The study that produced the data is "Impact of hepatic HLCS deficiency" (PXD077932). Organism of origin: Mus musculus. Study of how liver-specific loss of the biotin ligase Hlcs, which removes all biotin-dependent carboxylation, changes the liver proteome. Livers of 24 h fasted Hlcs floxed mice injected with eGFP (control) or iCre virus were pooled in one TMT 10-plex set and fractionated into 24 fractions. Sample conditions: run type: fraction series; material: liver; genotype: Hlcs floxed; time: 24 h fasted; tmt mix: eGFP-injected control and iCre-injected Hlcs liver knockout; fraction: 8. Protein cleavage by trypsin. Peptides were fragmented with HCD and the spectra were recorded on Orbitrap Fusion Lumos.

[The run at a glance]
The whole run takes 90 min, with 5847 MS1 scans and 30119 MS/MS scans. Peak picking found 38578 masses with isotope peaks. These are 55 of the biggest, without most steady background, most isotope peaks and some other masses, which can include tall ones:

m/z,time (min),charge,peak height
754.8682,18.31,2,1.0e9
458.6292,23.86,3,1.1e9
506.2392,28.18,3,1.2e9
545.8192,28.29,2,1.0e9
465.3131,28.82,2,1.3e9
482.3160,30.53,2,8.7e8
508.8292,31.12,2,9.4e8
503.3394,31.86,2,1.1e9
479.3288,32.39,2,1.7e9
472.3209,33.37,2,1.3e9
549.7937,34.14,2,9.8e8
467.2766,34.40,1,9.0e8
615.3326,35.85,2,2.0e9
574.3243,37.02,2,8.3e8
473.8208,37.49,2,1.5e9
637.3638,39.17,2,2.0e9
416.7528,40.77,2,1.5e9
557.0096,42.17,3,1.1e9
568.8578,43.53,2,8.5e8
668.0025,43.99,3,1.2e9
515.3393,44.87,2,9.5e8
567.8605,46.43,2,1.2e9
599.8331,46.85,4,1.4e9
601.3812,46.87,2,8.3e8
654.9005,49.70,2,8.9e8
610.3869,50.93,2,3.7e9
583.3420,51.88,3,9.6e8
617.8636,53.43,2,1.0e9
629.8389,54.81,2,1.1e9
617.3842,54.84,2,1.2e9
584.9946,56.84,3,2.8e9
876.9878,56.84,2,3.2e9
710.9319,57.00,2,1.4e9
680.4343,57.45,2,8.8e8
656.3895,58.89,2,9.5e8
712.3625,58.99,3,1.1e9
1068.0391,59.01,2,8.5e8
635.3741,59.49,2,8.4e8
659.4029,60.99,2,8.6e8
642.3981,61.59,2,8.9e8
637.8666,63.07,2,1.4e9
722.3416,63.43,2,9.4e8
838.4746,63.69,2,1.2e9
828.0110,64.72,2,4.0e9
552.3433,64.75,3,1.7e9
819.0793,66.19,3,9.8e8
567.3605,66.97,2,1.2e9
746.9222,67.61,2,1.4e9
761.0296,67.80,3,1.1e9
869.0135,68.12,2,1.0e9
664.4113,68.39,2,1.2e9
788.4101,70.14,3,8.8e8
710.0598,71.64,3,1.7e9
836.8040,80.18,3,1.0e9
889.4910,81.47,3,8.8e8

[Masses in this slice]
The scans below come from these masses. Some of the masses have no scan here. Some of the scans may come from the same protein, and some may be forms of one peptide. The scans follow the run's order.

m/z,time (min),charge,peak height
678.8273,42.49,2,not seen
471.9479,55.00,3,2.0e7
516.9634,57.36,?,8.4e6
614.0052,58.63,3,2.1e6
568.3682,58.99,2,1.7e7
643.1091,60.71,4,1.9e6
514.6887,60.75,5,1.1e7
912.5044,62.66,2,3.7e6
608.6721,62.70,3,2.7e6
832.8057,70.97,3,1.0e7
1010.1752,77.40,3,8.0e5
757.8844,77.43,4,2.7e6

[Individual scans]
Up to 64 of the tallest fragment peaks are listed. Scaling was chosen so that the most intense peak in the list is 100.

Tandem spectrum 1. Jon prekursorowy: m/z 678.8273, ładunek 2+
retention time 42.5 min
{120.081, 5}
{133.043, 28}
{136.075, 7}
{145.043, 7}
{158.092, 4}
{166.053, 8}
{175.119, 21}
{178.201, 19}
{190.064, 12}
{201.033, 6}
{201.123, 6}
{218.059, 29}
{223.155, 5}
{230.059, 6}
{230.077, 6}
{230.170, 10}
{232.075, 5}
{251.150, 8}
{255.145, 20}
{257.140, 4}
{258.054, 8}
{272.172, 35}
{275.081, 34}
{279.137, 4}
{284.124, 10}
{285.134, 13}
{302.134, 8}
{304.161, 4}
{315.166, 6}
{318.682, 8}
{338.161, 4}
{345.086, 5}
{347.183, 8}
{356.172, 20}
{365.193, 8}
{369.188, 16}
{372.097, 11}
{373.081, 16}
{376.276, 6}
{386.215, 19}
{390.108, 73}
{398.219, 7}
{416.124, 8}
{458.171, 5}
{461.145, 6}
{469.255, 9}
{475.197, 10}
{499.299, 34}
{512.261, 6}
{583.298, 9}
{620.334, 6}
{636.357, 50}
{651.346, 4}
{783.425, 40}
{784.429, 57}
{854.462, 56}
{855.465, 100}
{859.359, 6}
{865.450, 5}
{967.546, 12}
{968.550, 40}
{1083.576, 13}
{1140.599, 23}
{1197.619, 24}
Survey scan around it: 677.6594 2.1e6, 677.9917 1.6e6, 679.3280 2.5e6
Putative peptide: C[+57.0215]GGDIAFHLNPR (0.99)
Source protein: Galectin-9 (Lgals9, O08573)
Assignments:
{120.081, 5} "F immonium"
{133.043, 28} "a1"
{136.075, 7} "?"
{145.043, 7} "?"
{158.092, 4} "y1-NH3"
{166.053, 8} "?"
{175.119, 21} "y1"
{178.201, 19} "?"
{190.064, 12} "a2"
{201.033, 6} "?"
{201.123, 6} "?"
{218.059, 29} "b2"
{223.155, 5} "internal-HL-CO"
{230.059, 6} "?"
{230.077, 6} "internal-GGD"
{230.170, 10} "?"
{232.075, 5} "?"
{251.150, 8} "internal-HL"
{255.145, 20} "y2-NH3"
{257.140, 4} "internal-FH-CO"
{258.054, 8} "?"
{272.172, 35} "y2"
{275.081, 34} "b3"
{279.137, 4} "?"
{284.124, 10} "?"
{285.134, 13} "internal-FH"
{302.134, 8} "?"
{304.161, 4} "?"
{315.166, 6} "?"
{318.682, 8} "?"
{338.161, 4} "?"
{345.086, 5} "?"
{347.183, 8} "?"
{356.172, 20} "internal-AFH"
{365.193, 8} "internal-HLN"
{369.188, 16} "y3-NH3"
{372.097, 11} "b4-H2O"
{373.081, 16} "?"
{376.276, 6} "?"
{386.215, 19} "y3"
{390.108, 73} "b4"
{398.219, 7} "internal-FHL"
{416.124, 8} "?"
{458.171, 5} "?"
{461.145, 6} "?"
{469.255, 9} "internal-IAFH"
{475.197, 10} "?"
{499.299, 34} "y4"
{512.261, 6} "internal-FHLN"
{583.298, 9} "?"
{620.334, 6} "?"
{636.357, 50} "y5"
{651.346, 4} "?"
{783.425, 40} "y6"
{784.429, 57} "?"
{854.462, 56} "y7"
{855.465, 100} "?"
{859.359, 6} "?"
{865.450, 5} "?"
{967.546, 12} "y8"
{968.550, 40} "?"
{1083.576, 13} "?"
{1140.599, 23} "?"
{1197.619, 24} "?"

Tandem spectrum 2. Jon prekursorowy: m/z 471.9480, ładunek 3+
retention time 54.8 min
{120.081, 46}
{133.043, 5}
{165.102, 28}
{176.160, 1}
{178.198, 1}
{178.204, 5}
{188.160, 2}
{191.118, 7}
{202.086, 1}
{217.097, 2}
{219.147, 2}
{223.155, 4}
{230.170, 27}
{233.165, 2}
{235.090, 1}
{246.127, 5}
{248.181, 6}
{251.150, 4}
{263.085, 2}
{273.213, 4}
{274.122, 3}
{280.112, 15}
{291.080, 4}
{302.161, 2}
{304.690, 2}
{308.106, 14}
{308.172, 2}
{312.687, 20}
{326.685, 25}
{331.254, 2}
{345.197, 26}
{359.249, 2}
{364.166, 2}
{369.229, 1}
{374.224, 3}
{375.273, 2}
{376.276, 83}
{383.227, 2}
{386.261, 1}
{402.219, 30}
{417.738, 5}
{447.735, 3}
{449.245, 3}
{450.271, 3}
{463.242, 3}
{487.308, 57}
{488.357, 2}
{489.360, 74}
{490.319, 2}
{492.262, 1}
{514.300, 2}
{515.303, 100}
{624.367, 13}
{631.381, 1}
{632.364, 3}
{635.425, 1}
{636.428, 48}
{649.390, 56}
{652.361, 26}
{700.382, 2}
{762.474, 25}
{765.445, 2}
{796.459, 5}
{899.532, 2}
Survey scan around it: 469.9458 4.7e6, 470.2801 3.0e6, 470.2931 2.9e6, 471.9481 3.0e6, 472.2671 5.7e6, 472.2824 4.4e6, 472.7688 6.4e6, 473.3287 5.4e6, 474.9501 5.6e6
Putative peptide: [+229.1629]-N[+0.9840]GIHLC[+57.0215]LK[+229.1629] (0.99)
Source protein: Cytochrome P450 4A14 (Cyp4a14, O35728)
Assignments:
{120.081, 46} "?"
{133.043, 5} "C(cam) immonium"
{165.102, 28} "?"
{176.160, 1} "?"
{178.198, 1} "?"
{178.204, 5} "?"
{188.160, 2} "?"
{191.118, 7} "?"
{202.086, 1} "?"
{217.097, 2} "?"
{219.147, 2} "?"
{223.155, 4} "internal-IH-CO"
{230.170, 27} "whole tag"
{233.165, 2} "?"
{235.090, 1} "?"
{246.127, 5} "internal-LC[+57.0215]-CO"
{248.181, 6} "?"
{251.150, 4} "internal-IH"
{263.085, 2} "?"
{273.213, 4} "?"
{274.122, 3} "internal-LC[+57.0215]"
{280.112, 15} "?"
{291.080, 4} "?"
{302.161, 2} "?"
{304.690, 2} "?"
{308.106, 14} "?"
{308.172, 2} "internal-GIH"
{312.687, 20} "?"
{326.685, 25} "b4^2"
{331.254, 2} "?"
{345.197, 26} "b1"
{359.249, 2} "y1-NH3"
{364.166, 2} "?"
{369.229, 1} "?"
{374.224, 3} "a2"
{375.273, 2} "?"
{376.276, 83} "y1"
{383.227, 2} "b5^2"
{386.261, 1} "?"
{402.219, 30} "b2"
{417.738, 5} "?"
{447.735, 3} "?"
{449.245, 3} "?"
{450.271, 3} "y5^2"
{463.242, 3} "b6^2"
{487.308, 57} "a3"
{488.357, 2} "?"
{489.360, 74} "y2"
{490.319, 2} "?"
{492.262, 1} "?"
{514.300, 2} "?"
{515.303, 100} "b3"
{624.367, 13} "a4"
{631.381, 1} "y3-H2O"
{632.364, 3} "y3-NH3"
{635.425, 1} "?"
{636.428, 48} "?"
{649.390, 56} "y3"
{652.361, 26} "b4"
{700.382, 2} "?"
{762.474, 25} "y4"
{765.445, 2} "b5"
{796.459, 5} "?"
{899.532, 2} "y5"

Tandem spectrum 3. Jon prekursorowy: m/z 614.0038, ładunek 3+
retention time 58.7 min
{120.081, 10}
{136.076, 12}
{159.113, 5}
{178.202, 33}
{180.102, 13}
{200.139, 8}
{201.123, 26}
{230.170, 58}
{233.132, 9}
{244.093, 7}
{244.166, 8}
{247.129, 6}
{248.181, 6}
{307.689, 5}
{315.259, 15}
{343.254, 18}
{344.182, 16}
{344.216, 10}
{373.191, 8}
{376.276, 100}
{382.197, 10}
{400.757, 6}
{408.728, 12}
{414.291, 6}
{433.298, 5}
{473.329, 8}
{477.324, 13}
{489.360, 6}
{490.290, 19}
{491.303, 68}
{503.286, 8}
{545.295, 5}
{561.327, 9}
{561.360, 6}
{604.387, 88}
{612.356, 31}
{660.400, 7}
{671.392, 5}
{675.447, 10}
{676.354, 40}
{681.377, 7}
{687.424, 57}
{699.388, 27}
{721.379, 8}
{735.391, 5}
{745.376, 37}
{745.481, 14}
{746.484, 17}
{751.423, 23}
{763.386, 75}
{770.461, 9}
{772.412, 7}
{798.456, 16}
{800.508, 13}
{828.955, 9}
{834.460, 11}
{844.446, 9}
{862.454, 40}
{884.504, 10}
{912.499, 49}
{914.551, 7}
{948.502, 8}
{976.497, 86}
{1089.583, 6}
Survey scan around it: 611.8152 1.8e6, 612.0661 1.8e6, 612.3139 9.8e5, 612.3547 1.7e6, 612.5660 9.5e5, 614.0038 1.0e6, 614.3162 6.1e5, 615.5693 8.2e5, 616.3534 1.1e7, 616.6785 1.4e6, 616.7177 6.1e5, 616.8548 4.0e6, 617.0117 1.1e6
Putative peptide: [+229.1629]-IM[+15.9949]ADSVNIM[+15.9949]LDK[+229.1629] (0.99)
Source protein: Cytochrome P450 4A14 (Cyp4a14, O35728)
Assignments:
{120.081, 10} "?"
{136.076, 12} "?"
{159.113, 5} "?"
{178.202, 33} "?"
{180.102, 13} "?"
{200.139, 8} "?"
{201.123, 26} "?"
{230.170, 58} "whole tag"
{233.132, 9} "?"
{244.093, 7} "?"
{244.166, 8} "?"
{247.129, 6} "?"
{248.181, 6} "?"
{307.689, 5} "?"
{315.259, 15} "a1"
{343.254, 18} "b1"
{344.182, 16} "?"
{344.216, 10} "?"
{373.191, 8} "?"
{376.276, 100} "y1"
{382.197, 10} "?"
{400.757, 6} "?"
{408.728, 12} "?"
{414.291, 6} "?"
{433.298, 5} "?"
{473.329, 8} "?"
{477.324, 13} "?"
{489.360, 6} "?"
{490.290, 19} "b2"
{491.303, 68} "y2"
{503.286, 8} "?"
{545.295, 5} "?"
{561.327, 9} "b3"
{561.360, 6} "?"
{604.387, 88} "y3"
{612.356, 31} "b4-CH4SO"
{660.400, 7} "?"
{671.392, 5} "?"
{675.447, 10} "?"
{676.354, 40} "b4"
{681.377, 7} "?"
{687.424, 57} "y4-CH4SO"
{699.388, 27} "b5-CH4SO"
{721.379, 8} "?"
{735.391, 5} "a5"
{745.376, 37} "b5-H2O"
{745.481, 14} "?"
{746.484, 17} "?"
{751.423, 23} "y4"
{763.386, 75} "b5"
{770.461, 9} "?"
{772.412, 7} "?"
{798.456, 16} "b6-CH4SO"
{800.508, 13} "y5-CH4SO"
{828.955, 9} "?"
{834.460, 11} "a6"
{844.446, 9} "b6-H2O"
{862.454, 40} "b6"
{884.504, 10} "?"
{912.499, 49} "b7-CH4SO"
{914.551, 7} "y6-CH4SO"
{948.502, 8} "a7"
{976.497, 86} "b7"
{1089.583, 6} "b8"

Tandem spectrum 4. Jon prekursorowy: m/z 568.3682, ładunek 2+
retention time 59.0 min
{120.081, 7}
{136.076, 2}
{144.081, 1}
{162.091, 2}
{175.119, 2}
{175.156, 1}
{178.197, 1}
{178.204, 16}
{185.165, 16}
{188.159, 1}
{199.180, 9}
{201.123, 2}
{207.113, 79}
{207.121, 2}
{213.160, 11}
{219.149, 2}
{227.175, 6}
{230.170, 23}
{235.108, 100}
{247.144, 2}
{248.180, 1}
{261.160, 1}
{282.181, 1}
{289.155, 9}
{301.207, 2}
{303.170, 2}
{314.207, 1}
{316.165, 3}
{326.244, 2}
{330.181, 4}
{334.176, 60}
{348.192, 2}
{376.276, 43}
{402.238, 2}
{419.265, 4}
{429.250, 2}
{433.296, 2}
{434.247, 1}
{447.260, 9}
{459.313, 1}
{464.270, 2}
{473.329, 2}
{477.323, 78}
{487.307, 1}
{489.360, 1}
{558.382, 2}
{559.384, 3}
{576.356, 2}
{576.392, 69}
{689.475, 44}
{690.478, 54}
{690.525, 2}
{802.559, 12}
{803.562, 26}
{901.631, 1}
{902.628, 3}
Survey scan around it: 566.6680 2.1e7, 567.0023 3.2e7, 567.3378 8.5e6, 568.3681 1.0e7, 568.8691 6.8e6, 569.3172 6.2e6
Putative peptide: SFVIIVTK[+229.1629] (0.99)
Source protein: Phosphopantothenate--cysteine ligase (Ppcs, Q8VDG5)
Assignments:
{120.081, 7} "F immonium"
{136.076, 2} "?"
{144.081, 1} "?"
{162.091, 2} "?"
{175.119, 2} "?"
{175.156, 1} "?"
{178.197, 1} "?"
{178.204, 16} "?"
{185.165, 16} "internal-VI-CO"
{188.159, 1} "?"
{199.180, 9} "internal-II-CO"
{201.123, 2} "internal-VT"
{207.113, 79} "a2"
{207.121, 2} "?"
{213.160, 11} "internal-VI"
{219.149, 2} "internal-FV-CO"
{227.175, 6} "internal-II"
{230.170, 23} "whole tag"
{235.108, 100} "b2"
{247.144, 2} "internal-FV"
{248.180, 1} "?"
{261.160, 1} "?"
{282.181, 1} "?"
{289.155, 9} "?"
{301.207, 2} "?"
{303.170, 2} "?"
{314.207, 1} "internal-IVT"
{316.165, 3} "b3-H2O"
{326.244, 2} "internal-VII"
{330.181, 4} "?"
{334.176, 60} "b3"
{348.192, 2} "?"
{376.276, 43} "y1"
{402.238, 2} "?"
{419.265, 4} "a4"
{429.250, 2} "b4-H2O"
{433.296, 2} "?"
{434.247, 1} "?"
{447.260, 9} "b4"
{459.313, 1} "y2-H2O"
{464.270, 2} "?"
{473.329, 2} "?"
{477.323, 78} "y2"
{487.307, 1} "?"
{489.360, 1} "?"
{558.382, 2} "y3-H2O"
{559.384, 3} "?"
{576.356, 2} "?"
{576.392, 69} "y3"
{689.475, 44} "y4"
{690.478, 54} "?"
{690.525, 2} "?"
{802.559, 12} "y5"
{803.562, 26} "?"
{901.631, 1} "y6"
{902.628, 3} "?"

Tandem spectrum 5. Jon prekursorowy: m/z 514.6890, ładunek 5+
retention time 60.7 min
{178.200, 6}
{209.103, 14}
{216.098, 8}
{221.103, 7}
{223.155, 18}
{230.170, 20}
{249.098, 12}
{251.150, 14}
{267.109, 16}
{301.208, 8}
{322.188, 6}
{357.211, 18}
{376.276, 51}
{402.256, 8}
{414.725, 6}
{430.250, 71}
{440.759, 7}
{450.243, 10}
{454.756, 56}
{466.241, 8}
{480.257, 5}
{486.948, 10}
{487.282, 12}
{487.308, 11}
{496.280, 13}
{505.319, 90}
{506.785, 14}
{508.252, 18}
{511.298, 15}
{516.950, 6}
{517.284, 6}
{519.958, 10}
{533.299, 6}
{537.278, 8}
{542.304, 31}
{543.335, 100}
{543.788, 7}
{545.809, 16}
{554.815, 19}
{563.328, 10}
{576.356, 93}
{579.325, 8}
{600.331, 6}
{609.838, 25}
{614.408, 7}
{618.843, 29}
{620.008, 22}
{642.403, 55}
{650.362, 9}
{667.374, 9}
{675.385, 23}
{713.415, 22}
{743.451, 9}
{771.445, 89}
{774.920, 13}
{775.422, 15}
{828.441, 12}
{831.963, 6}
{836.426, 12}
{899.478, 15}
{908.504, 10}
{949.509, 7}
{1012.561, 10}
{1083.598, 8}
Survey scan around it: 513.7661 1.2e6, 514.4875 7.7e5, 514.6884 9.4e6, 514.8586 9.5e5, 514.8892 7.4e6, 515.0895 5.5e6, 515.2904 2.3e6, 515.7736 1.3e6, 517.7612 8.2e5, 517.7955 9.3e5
Putative peptide: [+229.1629]-AELVEHISQLHALADHAEK[+229.1629] (0.99)
Source protein: Apolipoprotein L 9b (Apol9b, Q8C7I4)
Assignments:
{178.200, 6} "?"
{209.103, 14} "internal-HA"
{216.098, 8} "internal-SQ"
{221.103, 7} "?"
{223.155, 18} "internal-HI-CO"
{230.170, 20} "whole tag"
{249.098, 12} "internal-EH-H2O"
{251.150, 14} "internal-HI"
{267.109, 16} "internal-EH"
{301.208, 8} "b1"
{322.188, 6} "internal-LHA"
{357.211, 18} "y4^2"
{376.276, 51} "y1"
{402.256, 8} "a2"
{414.725, 6} "y5^2"
{430.250, 71} "b2"
{440.759, 7} "?"
{450.243, 10} "y6^2"
{454.756, 56} "b6^2"
{466.241, 8} "internal-HISQ"
{480.257, 5} "?"
{486.948, 10} "?"
{487.282, 12} "?"
{487.308, 11} "y2-H2O"
{496.280, 13} "b11^3"
{505.319, 90} "y2"
{506.785, 14} "y7^2"
{508.252, 18} "?"
{511.298, 15} "b7^2"
{516.950, 6} "y12^3"
{517.284, 6} "y12^3+i"
{519.958, 10} "b12^3"
{533.299, 6} "y8-H2O^2"
{537.278, 8} "?"
{542.304, 31} "y8^2"
{543.335, 100} "b3"
{543.788, 7} "?"
{545.809, 16} "b8-H2O^2"
{554.815, 19} "b8^2"
{563.328, 10} "?"
{576.356, 93} "y3"
{579.325, 8} "?"
{600.331, 6} "y14^3"
{609.838, 25} "b9-H2O^2"
{614.408, 7} "a4"
{618.843, 29} "b9^2"
{620.008, 22} "?"
{642.403, 55} "b4"
{650.362, 9} "?"
{667.374, 9} "y10^2"
{675.385, 23} "b10^2"
{713.415, 22} "y4"
{743.451, 9} "a5"
{771.445, 89} "b5"
{774.920, 13} "y12^2"
{775.422, 15} "y12^2+i"
{828.441, 12} "y5"
{831.963, 6} "?"
{836.426, 12} "?"
{899.478, 15} "y6"
{908.504, 10} "b6"
{949.509, 7} "?"
{1012.561, 10} "y7"
{1083.598, 8} "y8"

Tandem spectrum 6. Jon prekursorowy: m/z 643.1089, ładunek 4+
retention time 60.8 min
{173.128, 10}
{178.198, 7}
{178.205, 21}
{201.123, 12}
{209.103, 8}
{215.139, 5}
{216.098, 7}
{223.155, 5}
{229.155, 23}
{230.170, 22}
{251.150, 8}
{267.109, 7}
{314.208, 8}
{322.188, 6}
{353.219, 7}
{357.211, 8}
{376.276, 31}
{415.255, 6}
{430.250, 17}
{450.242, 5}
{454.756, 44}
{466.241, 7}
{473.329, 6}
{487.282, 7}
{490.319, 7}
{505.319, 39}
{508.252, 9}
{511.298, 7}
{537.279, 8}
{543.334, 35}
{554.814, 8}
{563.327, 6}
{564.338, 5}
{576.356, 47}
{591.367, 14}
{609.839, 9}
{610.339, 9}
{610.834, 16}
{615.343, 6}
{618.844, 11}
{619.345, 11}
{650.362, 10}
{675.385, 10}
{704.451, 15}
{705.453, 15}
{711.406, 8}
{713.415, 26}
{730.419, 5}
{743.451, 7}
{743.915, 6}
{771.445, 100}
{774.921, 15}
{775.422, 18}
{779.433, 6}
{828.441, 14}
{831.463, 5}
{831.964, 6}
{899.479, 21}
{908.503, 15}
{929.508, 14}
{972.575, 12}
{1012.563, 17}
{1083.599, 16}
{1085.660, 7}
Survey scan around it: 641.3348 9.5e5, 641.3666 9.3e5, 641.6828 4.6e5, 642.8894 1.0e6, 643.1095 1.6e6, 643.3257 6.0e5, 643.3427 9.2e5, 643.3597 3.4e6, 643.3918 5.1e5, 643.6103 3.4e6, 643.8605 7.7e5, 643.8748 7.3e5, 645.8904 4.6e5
The same neutral mass as scan 5, at another charge and at about the same time. Shared peaks include scan 5's y4, y4^2, y5, y6, y6^2, y7, y8 and y12^2.
Putative peptide: [+229.1629]-AELVEHISQLHALADHAEK[+229.1629] (0.99)
Source protein: Apolipoprotein L 9b (Apol9b, Q8C7I4)
Assignments:
{173.128, 10} "internal-IS-CO"
{178.198, 7} "?"
{178.205, 21} "?"
{201.123, 12} "internal-IS"
{209.103, 8} "internal-HA"
{215.139, 5} "?"
{216.098, 7} "internal-SQ"
{223.155, 5} "internal-HI-CO"
{229.155, 23} "?"
{230.170, 22} "whole tag"
{251.150, 8} "internal-HI"
{267.109, 7} "internal-EH"
{314.208, 8} "?"
{322.188, 6} "internal-LHA"
{353.219, 7} "?"
{357.211, 8} "y4^2"
{376.276, 31} "y1"
{415.255, 6} "?"
{430.250, 17} "b2"
{450.242, 5} "y6^2"
{454.756, 44} "b6^2"
{466.241, 7} "internal-HISQ"
{473.329, 6} "?"
{487.282, 7} "?"
{490.319, 7} "?"
{505.319, 39} "y2"
{508.252, 9} "?"
{511.298, 7} "b7^2"
{537.279, 8} "?"
{543.334, 35} "b3"
{554.814, 8} "b8^2"
{563.327, 6} "?"
{564.338, 5} "?"
{576.356, 47} "y3"
{591.367, 14} "?"
{609.839, 9} "b9-H2O^2"
{610.339, 9} "b9-H2O^2+i"
{610.834, 16} "y9^2"
{615.343, 6} "?"
{618.844, 11} "b9^2"
{619.345, 11} "b9^2+i"
{650.362, 10} "?"
{675.385, 10} "b10^2"
{704.451, 15} "?"
{705.453, 15} "?"
{711.406, 8} "?"
{713.415, 26} "y4"
{730.419, 5} "?"
{743.451, 7} "a5"
{743.915, 6} "b11^2"
{771.445, 100} "b5"
{774.921, 15} "y12^2"
{775.422, 18} "y12^2+i"
{779.433, 6} "b12^2"
{828.441, 14} "y5"
{831.463, 5} "y13^2"
{831.964, 6} "y13^2+i"
{899.479, 21} "y6"
{908.503, 15} "b6"
{929.508, 14} "?"
{972.575, 12} "?"
{1012.563, 17} "y7"
{1083.599, 16} "y8"
{1085.660, 7} "?"

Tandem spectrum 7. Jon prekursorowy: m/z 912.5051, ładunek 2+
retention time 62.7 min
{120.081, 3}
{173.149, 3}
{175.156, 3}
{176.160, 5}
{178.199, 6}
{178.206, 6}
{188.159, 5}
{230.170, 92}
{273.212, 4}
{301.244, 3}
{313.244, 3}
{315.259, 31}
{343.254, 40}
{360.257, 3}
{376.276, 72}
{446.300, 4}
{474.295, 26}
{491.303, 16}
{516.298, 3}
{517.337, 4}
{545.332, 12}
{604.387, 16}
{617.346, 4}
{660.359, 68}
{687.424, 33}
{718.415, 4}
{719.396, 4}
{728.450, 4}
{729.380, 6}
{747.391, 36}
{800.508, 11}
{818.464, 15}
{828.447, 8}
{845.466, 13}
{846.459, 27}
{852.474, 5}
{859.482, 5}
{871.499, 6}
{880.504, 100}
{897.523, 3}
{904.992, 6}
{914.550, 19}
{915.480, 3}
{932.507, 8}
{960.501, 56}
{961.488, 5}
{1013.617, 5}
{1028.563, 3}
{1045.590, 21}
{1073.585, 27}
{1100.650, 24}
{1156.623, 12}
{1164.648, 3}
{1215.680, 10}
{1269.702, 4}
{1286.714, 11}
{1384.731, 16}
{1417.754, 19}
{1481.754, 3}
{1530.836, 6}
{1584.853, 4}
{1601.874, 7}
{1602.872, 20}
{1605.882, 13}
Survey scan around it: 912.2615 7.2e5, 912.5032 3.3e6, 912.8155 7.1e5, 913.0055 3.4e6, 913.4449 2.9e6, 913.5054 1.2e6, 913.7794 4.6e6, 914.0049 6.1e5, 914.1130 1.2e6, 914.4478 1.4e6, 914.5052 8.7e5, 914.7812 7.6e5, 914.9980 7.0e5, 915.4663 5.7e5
Compared with scan 3, this peptide measures about 15.99 Da lighter. The peaks in common include scan 3's b1, y1, y2 and y3. Moved by the same mass: that scan's b2 to 474.295, b3 to 545.332, b4 to 660.359, b5 to 747.391, b6 to 846.459.
Putative peptide: [+229.1629]-IMADSVNIM[+15.9949]LDK[+229.1629] (0.99)
Source protein: Cytochrome P450 4A14 (Cyp4a14, O35728)
Assignments:
{120.081, 3} "?"
{173.149, 3} "?"
{175.156, 3} "?"
{176.160, 5} "?"
{178.199, 6} "?"
{178.206, 6} "?"
{188.159, 5} "?"
{230.170, 92} "whole tag"
{273.212, 4} "?"
{301.244, 3} "?"
{313.244, 3} "?"
{315.259, 31} "a1"
{343.254, 40} "b1"
{360.257, 3} "?"
{376.276, 72} "y1"
{446.300, 4} "a2"
{474.295, 26} "b2"
{491.303, 16} "y2"
{516.298, 3} "?"
{517.337, 4} "a3"
{545.332, 12} "b3"
{604.387, 16} "y3"
{617.346, 4} "?"
{660.359, 68} "b4"
{687.424, 33} "y4-CH4SO"
{718.415, 4} "?"
{719.396, 4} "a5"
{728.450, 4} "?"
{729.380, 6} "b5-H2O"
{747.391, 36} "b5"
{800.508, 11} "y5-CH4SO"
{818.464, 15} "a6"
{828.447, 8} "b6-H2O"
{845.466, 13} "?"
{846.459, 27} "b6"
{852.474, 5} "?"
{859.482, 5} "?"
{871.499, 6} "?"
{880.504, 100} "p-CH4SO^2"
{897.523, 3} "?"
{904.992, 6} "?"
{914.550, 19} "y6-CH4SO"
{915.480, 3} "?"
{932.507, 8} "a7"
{960.501, 56} "b7"
{961.488, 5} "?"
{1013.617, 5} "y7-CH4SO"
{1028.563, 3} "?"
{1045.590, 21} "a8"
{1073.585, 27} "b8"
{1100.650, 24} "y8-CH4SO"
{1156.623, 12} "b9-CH4SO"
{1164.648, 3} "y8"
{1215.680, 10} "y9-CH4SO"
{1269.702, 4} "b10-CH4SO"
{1286.714, 11} "y10-CH4SO"
{1384.731, 16} "b11-CH4SO"
{1417.754, 19} "y11-CH4SO"
{1481.754, 3} "y11"
{1530.836, 6} "?"
{1584.853, 4} "?"
{1601.874, 7} "?"
{1602.872, 20} "?"
{1605.882, 13} "?"

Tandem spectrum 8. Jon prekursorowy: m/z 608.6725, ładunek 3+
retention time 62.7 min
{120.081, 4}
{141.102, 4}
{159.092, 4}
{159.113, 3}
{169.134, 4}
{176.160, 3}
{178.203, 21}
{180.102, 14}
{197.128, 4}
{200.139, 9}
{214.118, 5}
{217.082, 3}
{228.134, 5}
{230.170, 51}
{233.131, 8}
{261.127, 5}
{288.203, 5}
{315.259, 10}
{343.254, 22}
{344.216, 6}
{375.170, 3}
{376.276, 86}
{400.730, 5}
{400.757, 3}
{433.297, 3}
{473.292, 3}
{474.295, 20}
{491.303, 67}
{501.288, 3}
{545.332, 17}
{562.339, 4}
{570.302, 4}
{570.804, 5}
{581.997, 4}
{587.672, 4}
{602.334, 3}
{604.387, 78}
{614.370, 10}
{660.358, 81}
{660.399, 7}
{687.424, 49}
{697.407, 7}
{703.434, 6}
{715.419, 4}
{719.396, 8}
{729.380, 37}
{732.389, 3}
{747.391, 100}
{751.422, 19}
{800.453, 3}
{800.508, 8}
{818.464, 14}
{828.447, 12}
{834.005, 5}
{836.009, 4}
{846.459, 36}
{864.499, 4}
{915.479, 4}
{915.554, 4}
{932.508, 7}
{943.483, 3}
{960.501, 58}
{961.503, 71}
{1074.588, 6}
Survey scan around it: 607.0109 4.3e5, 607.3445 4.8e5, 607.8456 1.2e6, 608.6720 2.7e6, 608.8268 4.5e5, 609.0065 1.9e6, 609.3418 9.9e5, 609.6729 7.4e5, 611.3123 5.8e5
Same neutral mass as scan 7, in a different charge state and at about the same time. The peaks in common include scan 7's b3, b4, b5, b6, b7, y1, y2 and y3.
Putative peptide: [+229.1629]-IMADSVNIM[+15.9949]LDK[+229.1629] (0.99)
Source protein: Cytochrome P450 4A14 (Cyp4a14, O35728)
Assignments:
{120.081, 4} "?"
{141.102, 4} "?"
{159.092, 4} "?"
{159.113, 3} "?"
{169.134, 4} "?"
{176.160, 3} "?"
{178.203, 21} "?"
{180.102, 14} "?"
{197.128, 4} "?"
{200.139, 9} "internal-NI-CO"
{214.118, 5} "internal-VN"
{217.082, 3} "?"
{228.134, 5} "internal-NI"
{230.170, 51} "whole tag"
{233.131, 8} "internal-IM[+15.9949]-CO"
{261.127, 5} "internal-IM[+15.9949]"
{288.203, 5} "?"
{315.259, 10} "a1"
{343.254, 22} "b1"
{344.216, 6} "?"
{375.170, 3} "internal-NIM[+15.9949]"
{376.276, 86} "y1"
{400.730, 5} "?"
{400.757, 3} "?"
{433.297, 3} "?"
{473.292, 3} "y2-H2O"
{474.295, 20} "b2"
{491.303, 67} "y2"
{501.288, 3} "?"
{545.332, 17} "b3"
{562.339, 4} "?"
{570.302, 4} "?"
{570.804, 5} "?"
{581.997, 4} "?"
{587.672, 4} "?"
{602.334, 3} "?"
{604.387, 78} "y3"
{614.370, 10} "?"
{660.358, 81} "b4"
{660.399, 7} "?"
{687.424, 49} "y4-CH4SO"
{697.407, 7} "?"
{703.434, 6} "?"
{715.419, 4} "?"
{719.396, 8} "a5"
{729.380, 37} "b5-H2O"
{732.389, 3} "?"
{747.391, 100} "b5"
{751.422, 19} "y4"
{800.453, 3} "?"
{800.508, 8} "y5-CH4SO"
{818.464, 14} "a6"
{828.447, 12} "b6-H2O"
{834.005, 5} "?"
{836.009, 4} "?"
{846.459, 36} "b6"
{864.499, 4} "y5"
{915.479, 4} "?"
{915.554, 4} "?"
{932.508, 7} "a7"
{943.483, 3} "b7-NH3"
{960.501, 58} "b7"
{961.503, 71} "?"
{1074.588, 6} "?"

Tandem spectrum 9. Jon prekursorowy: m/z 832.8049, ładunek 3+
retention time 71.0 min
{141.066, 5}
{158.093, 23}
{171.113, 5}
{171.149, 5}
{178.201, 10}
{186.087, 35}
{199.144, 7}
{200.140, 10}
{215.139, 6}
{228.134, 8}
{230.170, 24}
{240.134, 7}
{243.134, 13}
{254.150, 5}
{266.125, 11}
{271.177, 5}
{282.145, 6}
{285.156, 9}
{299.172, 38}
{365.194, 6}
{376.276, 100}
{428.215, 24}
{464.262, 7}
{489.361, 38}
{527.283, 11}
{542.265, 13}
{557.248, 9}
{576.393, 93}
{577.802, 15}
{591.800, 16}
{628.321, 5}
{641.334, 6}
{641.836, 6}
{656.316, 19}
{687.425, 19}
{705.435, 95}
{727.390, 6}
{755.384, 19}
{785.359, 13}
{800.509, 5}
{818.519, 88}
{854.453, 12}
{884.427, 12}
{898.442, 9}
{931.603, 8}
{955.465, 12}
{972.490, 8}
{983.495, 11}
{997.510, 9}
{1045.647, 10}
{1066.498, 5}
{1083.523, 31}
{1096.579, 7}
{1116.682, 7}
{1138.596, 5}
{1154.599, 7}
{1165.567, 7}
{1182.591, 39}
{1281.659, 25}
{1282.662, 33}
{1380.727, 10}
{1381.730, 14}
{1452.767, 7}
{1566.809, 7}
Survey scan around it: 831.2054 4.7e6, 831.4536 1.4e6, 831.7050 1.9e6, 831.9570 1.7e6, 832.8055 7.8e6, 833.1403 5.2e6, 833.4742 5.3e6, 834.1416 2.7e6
Putative peptide: NALEVYQHQVVVANILESIK[+229.1629] (0.99)
Source protein: Phosphopantothenate--cysteine ligase (Ppcs, Q8VDG5)
Assignments:
{141.066, 5} "?"
{158.093, 23} "a2"
{171.113, 5} "internal-VA"
{171.149, 5} "internal-VV-CO"
{178.201, 10} "?"
{186.087, 35} "b2"
{199.144, 7} "internal-VV"
{200.140, 10} "internal-QV-CO"
{215.139, 6} "internal-LE-CO"
{228.134, 8} "internal-QV"
{230.170, 24} "whole tag"
{240.134, 7} "?"
{243.134, 13} "internal-LE"
{254.150, 5} "?"
{266.125, 11} "internal-QH"
{271.177, 5} "a3"
{282.145, 6} "b3-NH3"
{285.156, 9} "internal-VAN"
{299.172, 38} "b3"
{365.194, 6} "internal-HQV"
{376.276, 100} "y1"
{428.215, 24} "b4"
{464.262, 7} "internal-HQVV"
{489.361, 38} "y2"
{527.283, 11} "b5"
{542.265, 13} "b9^2"
{557.248, 9} "internal-YQHQ"
{576.393, 93} "y3"
{577.802, 15} "?"
{591.800, 16} "b10^2"
{628.321, 5} "?"
{641.334, 6} "b11^2"
{641.836, 6} "b11^2+i"
{656.316, 19} "?"
{687.425, 19} "y4-H2O"
{705.435, 95} "y4"
{727.390, 6} "?"
{755.384, 19} "?"
{785.359, 13} "?"
{800.509, 5} "y5-H2O"
{818.519, 88} "y5"
{854.453, 12} "?"
{884.427, 12} "?"
{898.442, 9} "?"
{931.603, 8} "y6"
{955.465, 12} "b8"
{972.490, 8} "?"
{983.495, 11} "?"
{997.510, 9} "?"
{1045.647, 10} "y7"
{1066.498, 5} "b9-NH3"
{1083.523, 31} "b9"
{1096.579, 7} "?"
{1116.682, 7} "y8"
{1138.596, 5} "?"
{1154.599, 7} "a10"
{1165.567, 7} "b10-NH3"
{1182.591, 39} "b10"
{1281.659, 25} "b11"
{1282.662, 33} "b11+i"
{1380.727, 10} "b12"
{1381.730, 14} "b12+i"
{1452.767, 7} "?"
{1566.809, 7} "?"

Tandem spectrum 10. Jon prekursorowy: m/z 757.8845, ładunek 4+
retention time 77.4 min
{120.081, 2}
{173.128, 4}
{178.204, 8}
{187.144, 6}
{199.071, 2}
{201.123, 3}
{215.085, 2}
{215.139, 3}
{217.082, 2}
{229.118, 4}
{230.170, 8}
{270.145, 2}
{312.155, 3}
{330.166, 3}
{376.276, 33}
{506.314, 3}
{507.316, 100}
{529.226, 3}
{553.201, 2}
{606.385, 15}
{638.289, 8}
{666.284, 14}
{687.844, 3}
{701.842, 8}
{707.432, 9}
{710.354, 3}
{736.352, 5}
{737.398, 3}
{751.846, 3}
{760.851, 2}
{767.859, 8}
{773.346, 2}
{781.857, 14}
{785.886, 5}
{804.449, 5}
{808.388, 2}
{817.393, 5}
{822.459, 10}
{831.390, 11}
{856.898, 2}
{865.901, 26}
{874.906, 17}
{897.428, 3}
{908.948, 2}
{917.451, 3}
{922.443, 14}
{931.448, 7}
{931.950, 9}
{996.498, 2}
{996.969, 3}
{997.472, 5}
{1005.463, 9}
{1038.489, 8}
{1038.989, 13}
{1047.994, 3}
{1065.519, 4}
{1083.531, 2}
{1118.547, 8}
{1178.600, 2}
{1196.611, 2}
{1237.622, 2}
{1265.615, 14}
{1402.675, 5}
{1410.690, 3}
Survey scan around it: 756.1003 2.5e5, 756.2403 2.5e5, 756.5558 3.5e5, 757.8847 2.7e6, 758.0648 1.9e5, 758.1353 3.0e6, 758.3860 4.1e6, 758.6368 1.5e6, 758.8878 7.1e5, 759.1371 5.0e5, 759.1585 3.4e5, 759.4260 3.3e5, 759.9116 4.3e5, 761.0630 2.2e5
Putative peptide: LDGQDHPLEIFHC[+57.0215]VSLMTLDTVMK[+229.1629] (0.99)
Source protein: Cytochrome P450 4A14 (Cyp4a14, O35728)
Assignments:
{120.081, 2} "F immonium"
{173.128, 4} "?"
{178.204, 8} "?"
{187.144, 6} "internal-TL-CO"
{199.071, 2} "internal-DT-H2O"
{201.123, 3} "a2"
{215.085, 2} "?"
{215.139, 3} "internal-TL"
{217.082, 2} "internal-DT"
{229.118, 4} "b2"
{230.170, 8} "whole tag"
{270.145, 2} "?"
{312.155, 3} "internal-TLD-H2O"
{330.166, 3} "internal-TLD"
{376.276, 33} "y1"
{506.314, 3} "?"
{507.316, 100} "y2"
{529.226, 3} "b5"
{553.201, 2} "?"
{606.385, 15} "y3"
{638.289, 8} "a6"
{666.284, 14} "b6"
{687.844, 3} "?"
{701.842, 8} "b12^2"
{707.432, 9} "y4"
{710.354, 3} "?"
{736.352, 5} "b19^3"
{737.398, 3} "internal-PLEIFH"
{751.846, 3} "?"
{760.851, 2} "?"
{767.859, 8} "?"
{773.346, 2} "b13-NH3^2"
{781.857, 14} "b13^2"
{785.886, 5} "?"
{804.449, 5} "y5-H2O"
{808.388, 2} "b21^3"
{817.393, 5} "?"
{822.459, 10} "y5"
{831.390, 11} "b14^2"
{856.898, 2} "?"
{865.901, 26} "b15-H2O^2"
{874.906, 17} "b15^2"
{897.428, 3} "?"
{908.948, 2} "?"
{917.451, 3} "?"
{922.443, 14} "b16-H2O^2"
{931.448, 7} "b16^2"
{931.950, 9} "b16^2+i"
{996.498, 2} "?"
{996.969, 3} "b17^2"
{997.472, 5} "b17^2+i"
{1005.463, 9} "b9"
{1038.489, 8} "b18-H2O^2"
{1038.989, 13} "b18-NH3^2"
{1047.994, 3} "?"
{1065.519, 4} "?"
{1083.531, 2} "?"
{1118.547, 8} "b10"
{1178.600, 2} "?"
{1196.611, 2} "?"
{1237.622, 2} "a11"
{1265.615, 14} "b11"
{1402.675, 5} "b12"
{1410.690, 3} "?"

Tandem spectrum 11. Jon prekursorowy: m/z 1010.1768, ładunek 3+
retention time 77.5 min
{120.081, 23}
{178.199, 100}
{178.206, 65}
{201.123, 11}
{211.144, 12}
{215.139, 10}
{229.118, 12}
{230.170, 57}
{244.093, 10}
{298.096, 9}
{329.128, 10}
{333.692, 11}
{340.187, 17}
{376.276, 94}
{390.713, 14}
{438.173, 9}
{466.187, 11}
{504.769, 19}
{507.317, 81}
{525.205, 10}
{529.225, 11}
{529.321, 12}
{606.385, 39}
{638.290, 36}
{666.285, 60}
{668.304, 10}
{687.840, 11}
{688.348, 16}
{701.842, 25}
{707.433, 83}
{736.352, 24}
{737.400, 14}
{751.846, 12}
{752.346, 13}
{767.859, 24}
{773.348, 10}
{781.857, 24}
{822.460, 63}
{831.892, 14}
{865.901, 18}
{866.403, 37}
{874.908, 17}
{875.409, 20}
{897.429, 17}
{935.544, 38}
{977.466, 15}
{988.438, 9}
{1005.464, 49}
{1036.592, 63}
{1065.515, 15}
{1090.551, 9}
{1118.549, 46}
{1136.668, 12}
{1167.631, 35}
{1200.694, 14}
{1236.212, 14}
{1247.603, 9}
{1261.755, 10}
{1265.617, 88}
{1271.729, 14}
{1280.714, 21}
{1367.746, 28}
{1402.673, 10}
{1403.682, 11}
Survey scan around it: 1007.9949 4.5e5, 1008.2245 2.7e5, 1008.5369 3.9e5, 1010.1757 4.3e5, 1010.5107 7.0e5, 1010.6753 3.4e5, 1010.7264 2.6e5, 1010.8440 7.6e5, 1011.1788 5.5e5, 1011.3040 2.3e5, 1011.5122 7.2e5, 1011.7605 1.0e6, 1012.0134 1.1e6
The same neutral mass as scan 10, at another charge and at about the same time. The peaks in common include scan 10's b12^2, b13^2, b15^2, y1, y2, y3, y4 and y5.
Putative peptide: LDGQDHPLEIFHC[+57.0215]VSLMTLDTVMK[+229.1629] (0.99)
Source protein: Cytochrome P450 4A14 (Cyp4a14, O35728)
Assignments:
{120.081, 23} "F immonium"
{178.199, 100} "?"
{178.206, 65} "?"
{201.123, 11} "a2"
{211.144, 12} "internal-PL"
{215.139, 10} "internal-TL"
{229.118, 12} "b2"
{230.170, 57} "whole tag"
{244.093, 10} "internal-QD"
{298.096, 9} "internal-HC[+57.0215]"
{329.128, 10} "?"
{333.692, 11} "?"
{340.187, 17} "internal-PLE"
{376.276, 94} "y1"
{390.713, 14} "?"
{438.173, 9} "internal-GQDH"
{466.187, 11} "?"
{504.769, 19} "?"
{507.317, 81} "y2"
{525.205, 10} "?"
{529.225, 11} "b5"
{529.321, 12} "?"
{606.385, 39} "y3"
{638.290, 36} "a6"
{666.285, 60} "b6"
{668.304, 10} "?"
{687.840, 11} "?"
{688.348, 16} "?"
{701.842, 25} "b12^2"
{707.433, 83} "y4"
{736.352, 24} "?"
{737.400, 14} "internal-PLEIFH"
{751.846, 12} "?"
{752.346, 13} "?"
{767.859, 24} "?"
{773.348, 10} "b13-NH3^2"
{781.857, 24} "b13^2"
{822.460, 63} "y5"
{831.892, 14} "?"
{865.901, 18} "b15-H2O^2"
{866.403, 37} "?"
{874.908, 17} "b15^2"
{875.409, 20} "b15^2+i"
{897.429, 17} "?"
{935.544, 38} "y6"
{977.466, 15} "a9"
{988.438, 9} "b9-NH3"
{1005.464, 49} "b9"
{1036.592, 63} "y7"
{1065.515, 15} "?"
{1090.551, 9} "a10"
{1118.549, 46} "b10"
{1136.668, 12} "?"
{1167.631, 35} "y8"
{1200.694, 14} "?"
{1236.212, 14} "?"
{1247.603, 9} "b11-H2O"
{1261.755, 10} "?"
{1265.617, 88} "b11"
{1271.729, 14} "?"
{1280.714, 21} "y9"
{1367.746, 28} "y10"
{1402.673, 10} "b12"
{1403.682, 11} "b12+i"

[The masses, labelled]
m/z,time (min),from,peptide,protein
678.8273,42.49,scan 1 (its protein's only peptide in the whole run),C[+57.0215]GGDIAFHLNPR,Lgals9 (rests on one peptide)
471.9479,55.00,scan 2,[+229.1629]-N[+0.9840]GIHLC[+57.0215]LK[+229.1629],Cyp4a14
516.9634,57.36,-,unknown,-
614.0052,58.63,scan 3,[+229.1629]-IM[+15.9949]ADSVNIM[+15.9949]LDK[+229.1629],Cyp4a14
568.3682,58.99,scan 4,SFVIIVTK[+229.1629],Ppcs
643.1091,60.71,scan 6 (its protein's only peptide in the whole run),[+229.1629]-AELVEHISQLHALADHAEK[+229.1629],Apol9b (rests on one peptide)
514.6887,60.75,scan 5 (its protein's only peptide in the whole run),[+229.1629]-AELVEHISQLHALADHAEK[+229.1629],Apol9b (rests on one peptide)
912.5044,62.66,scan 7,[+229.1629]-IMADSVNIM[+15.9949]LDK[+229.1629],Cyp4a14
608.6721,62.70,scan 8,[+229.1629]-IMADSVNIM[+15.9949]LDK[+229.1629],Cyp4a14
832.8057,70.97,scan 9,NALEVYQHQVVVANILESIK[+229.1629],Ppcs
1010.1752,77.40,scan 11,LDGQDHPLEIFHC[+57.0215]VSLMTLDTVMK[+229.1629],Cyp4a14
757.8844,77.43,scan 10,LDGQDHPLEIFHC[+57.0215]VSLMTLDTVMK[+229.1629],Cyp4a14

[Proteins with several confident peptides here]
- Scans 2, 3, 7, 8, 10 and 11: 3 peptides of Cytochrome P450 4A14 (Cyp4a14, O35728). These scans cover residues 158-169, 173-196 and 497-504 of its 507 residues.
- Scans 4 and 9: 2 peptides of Phosphopantothenate--cysteine ligase (Ppcs, Q8VDG5). These scans cover residues 245-272 of its 311 residues.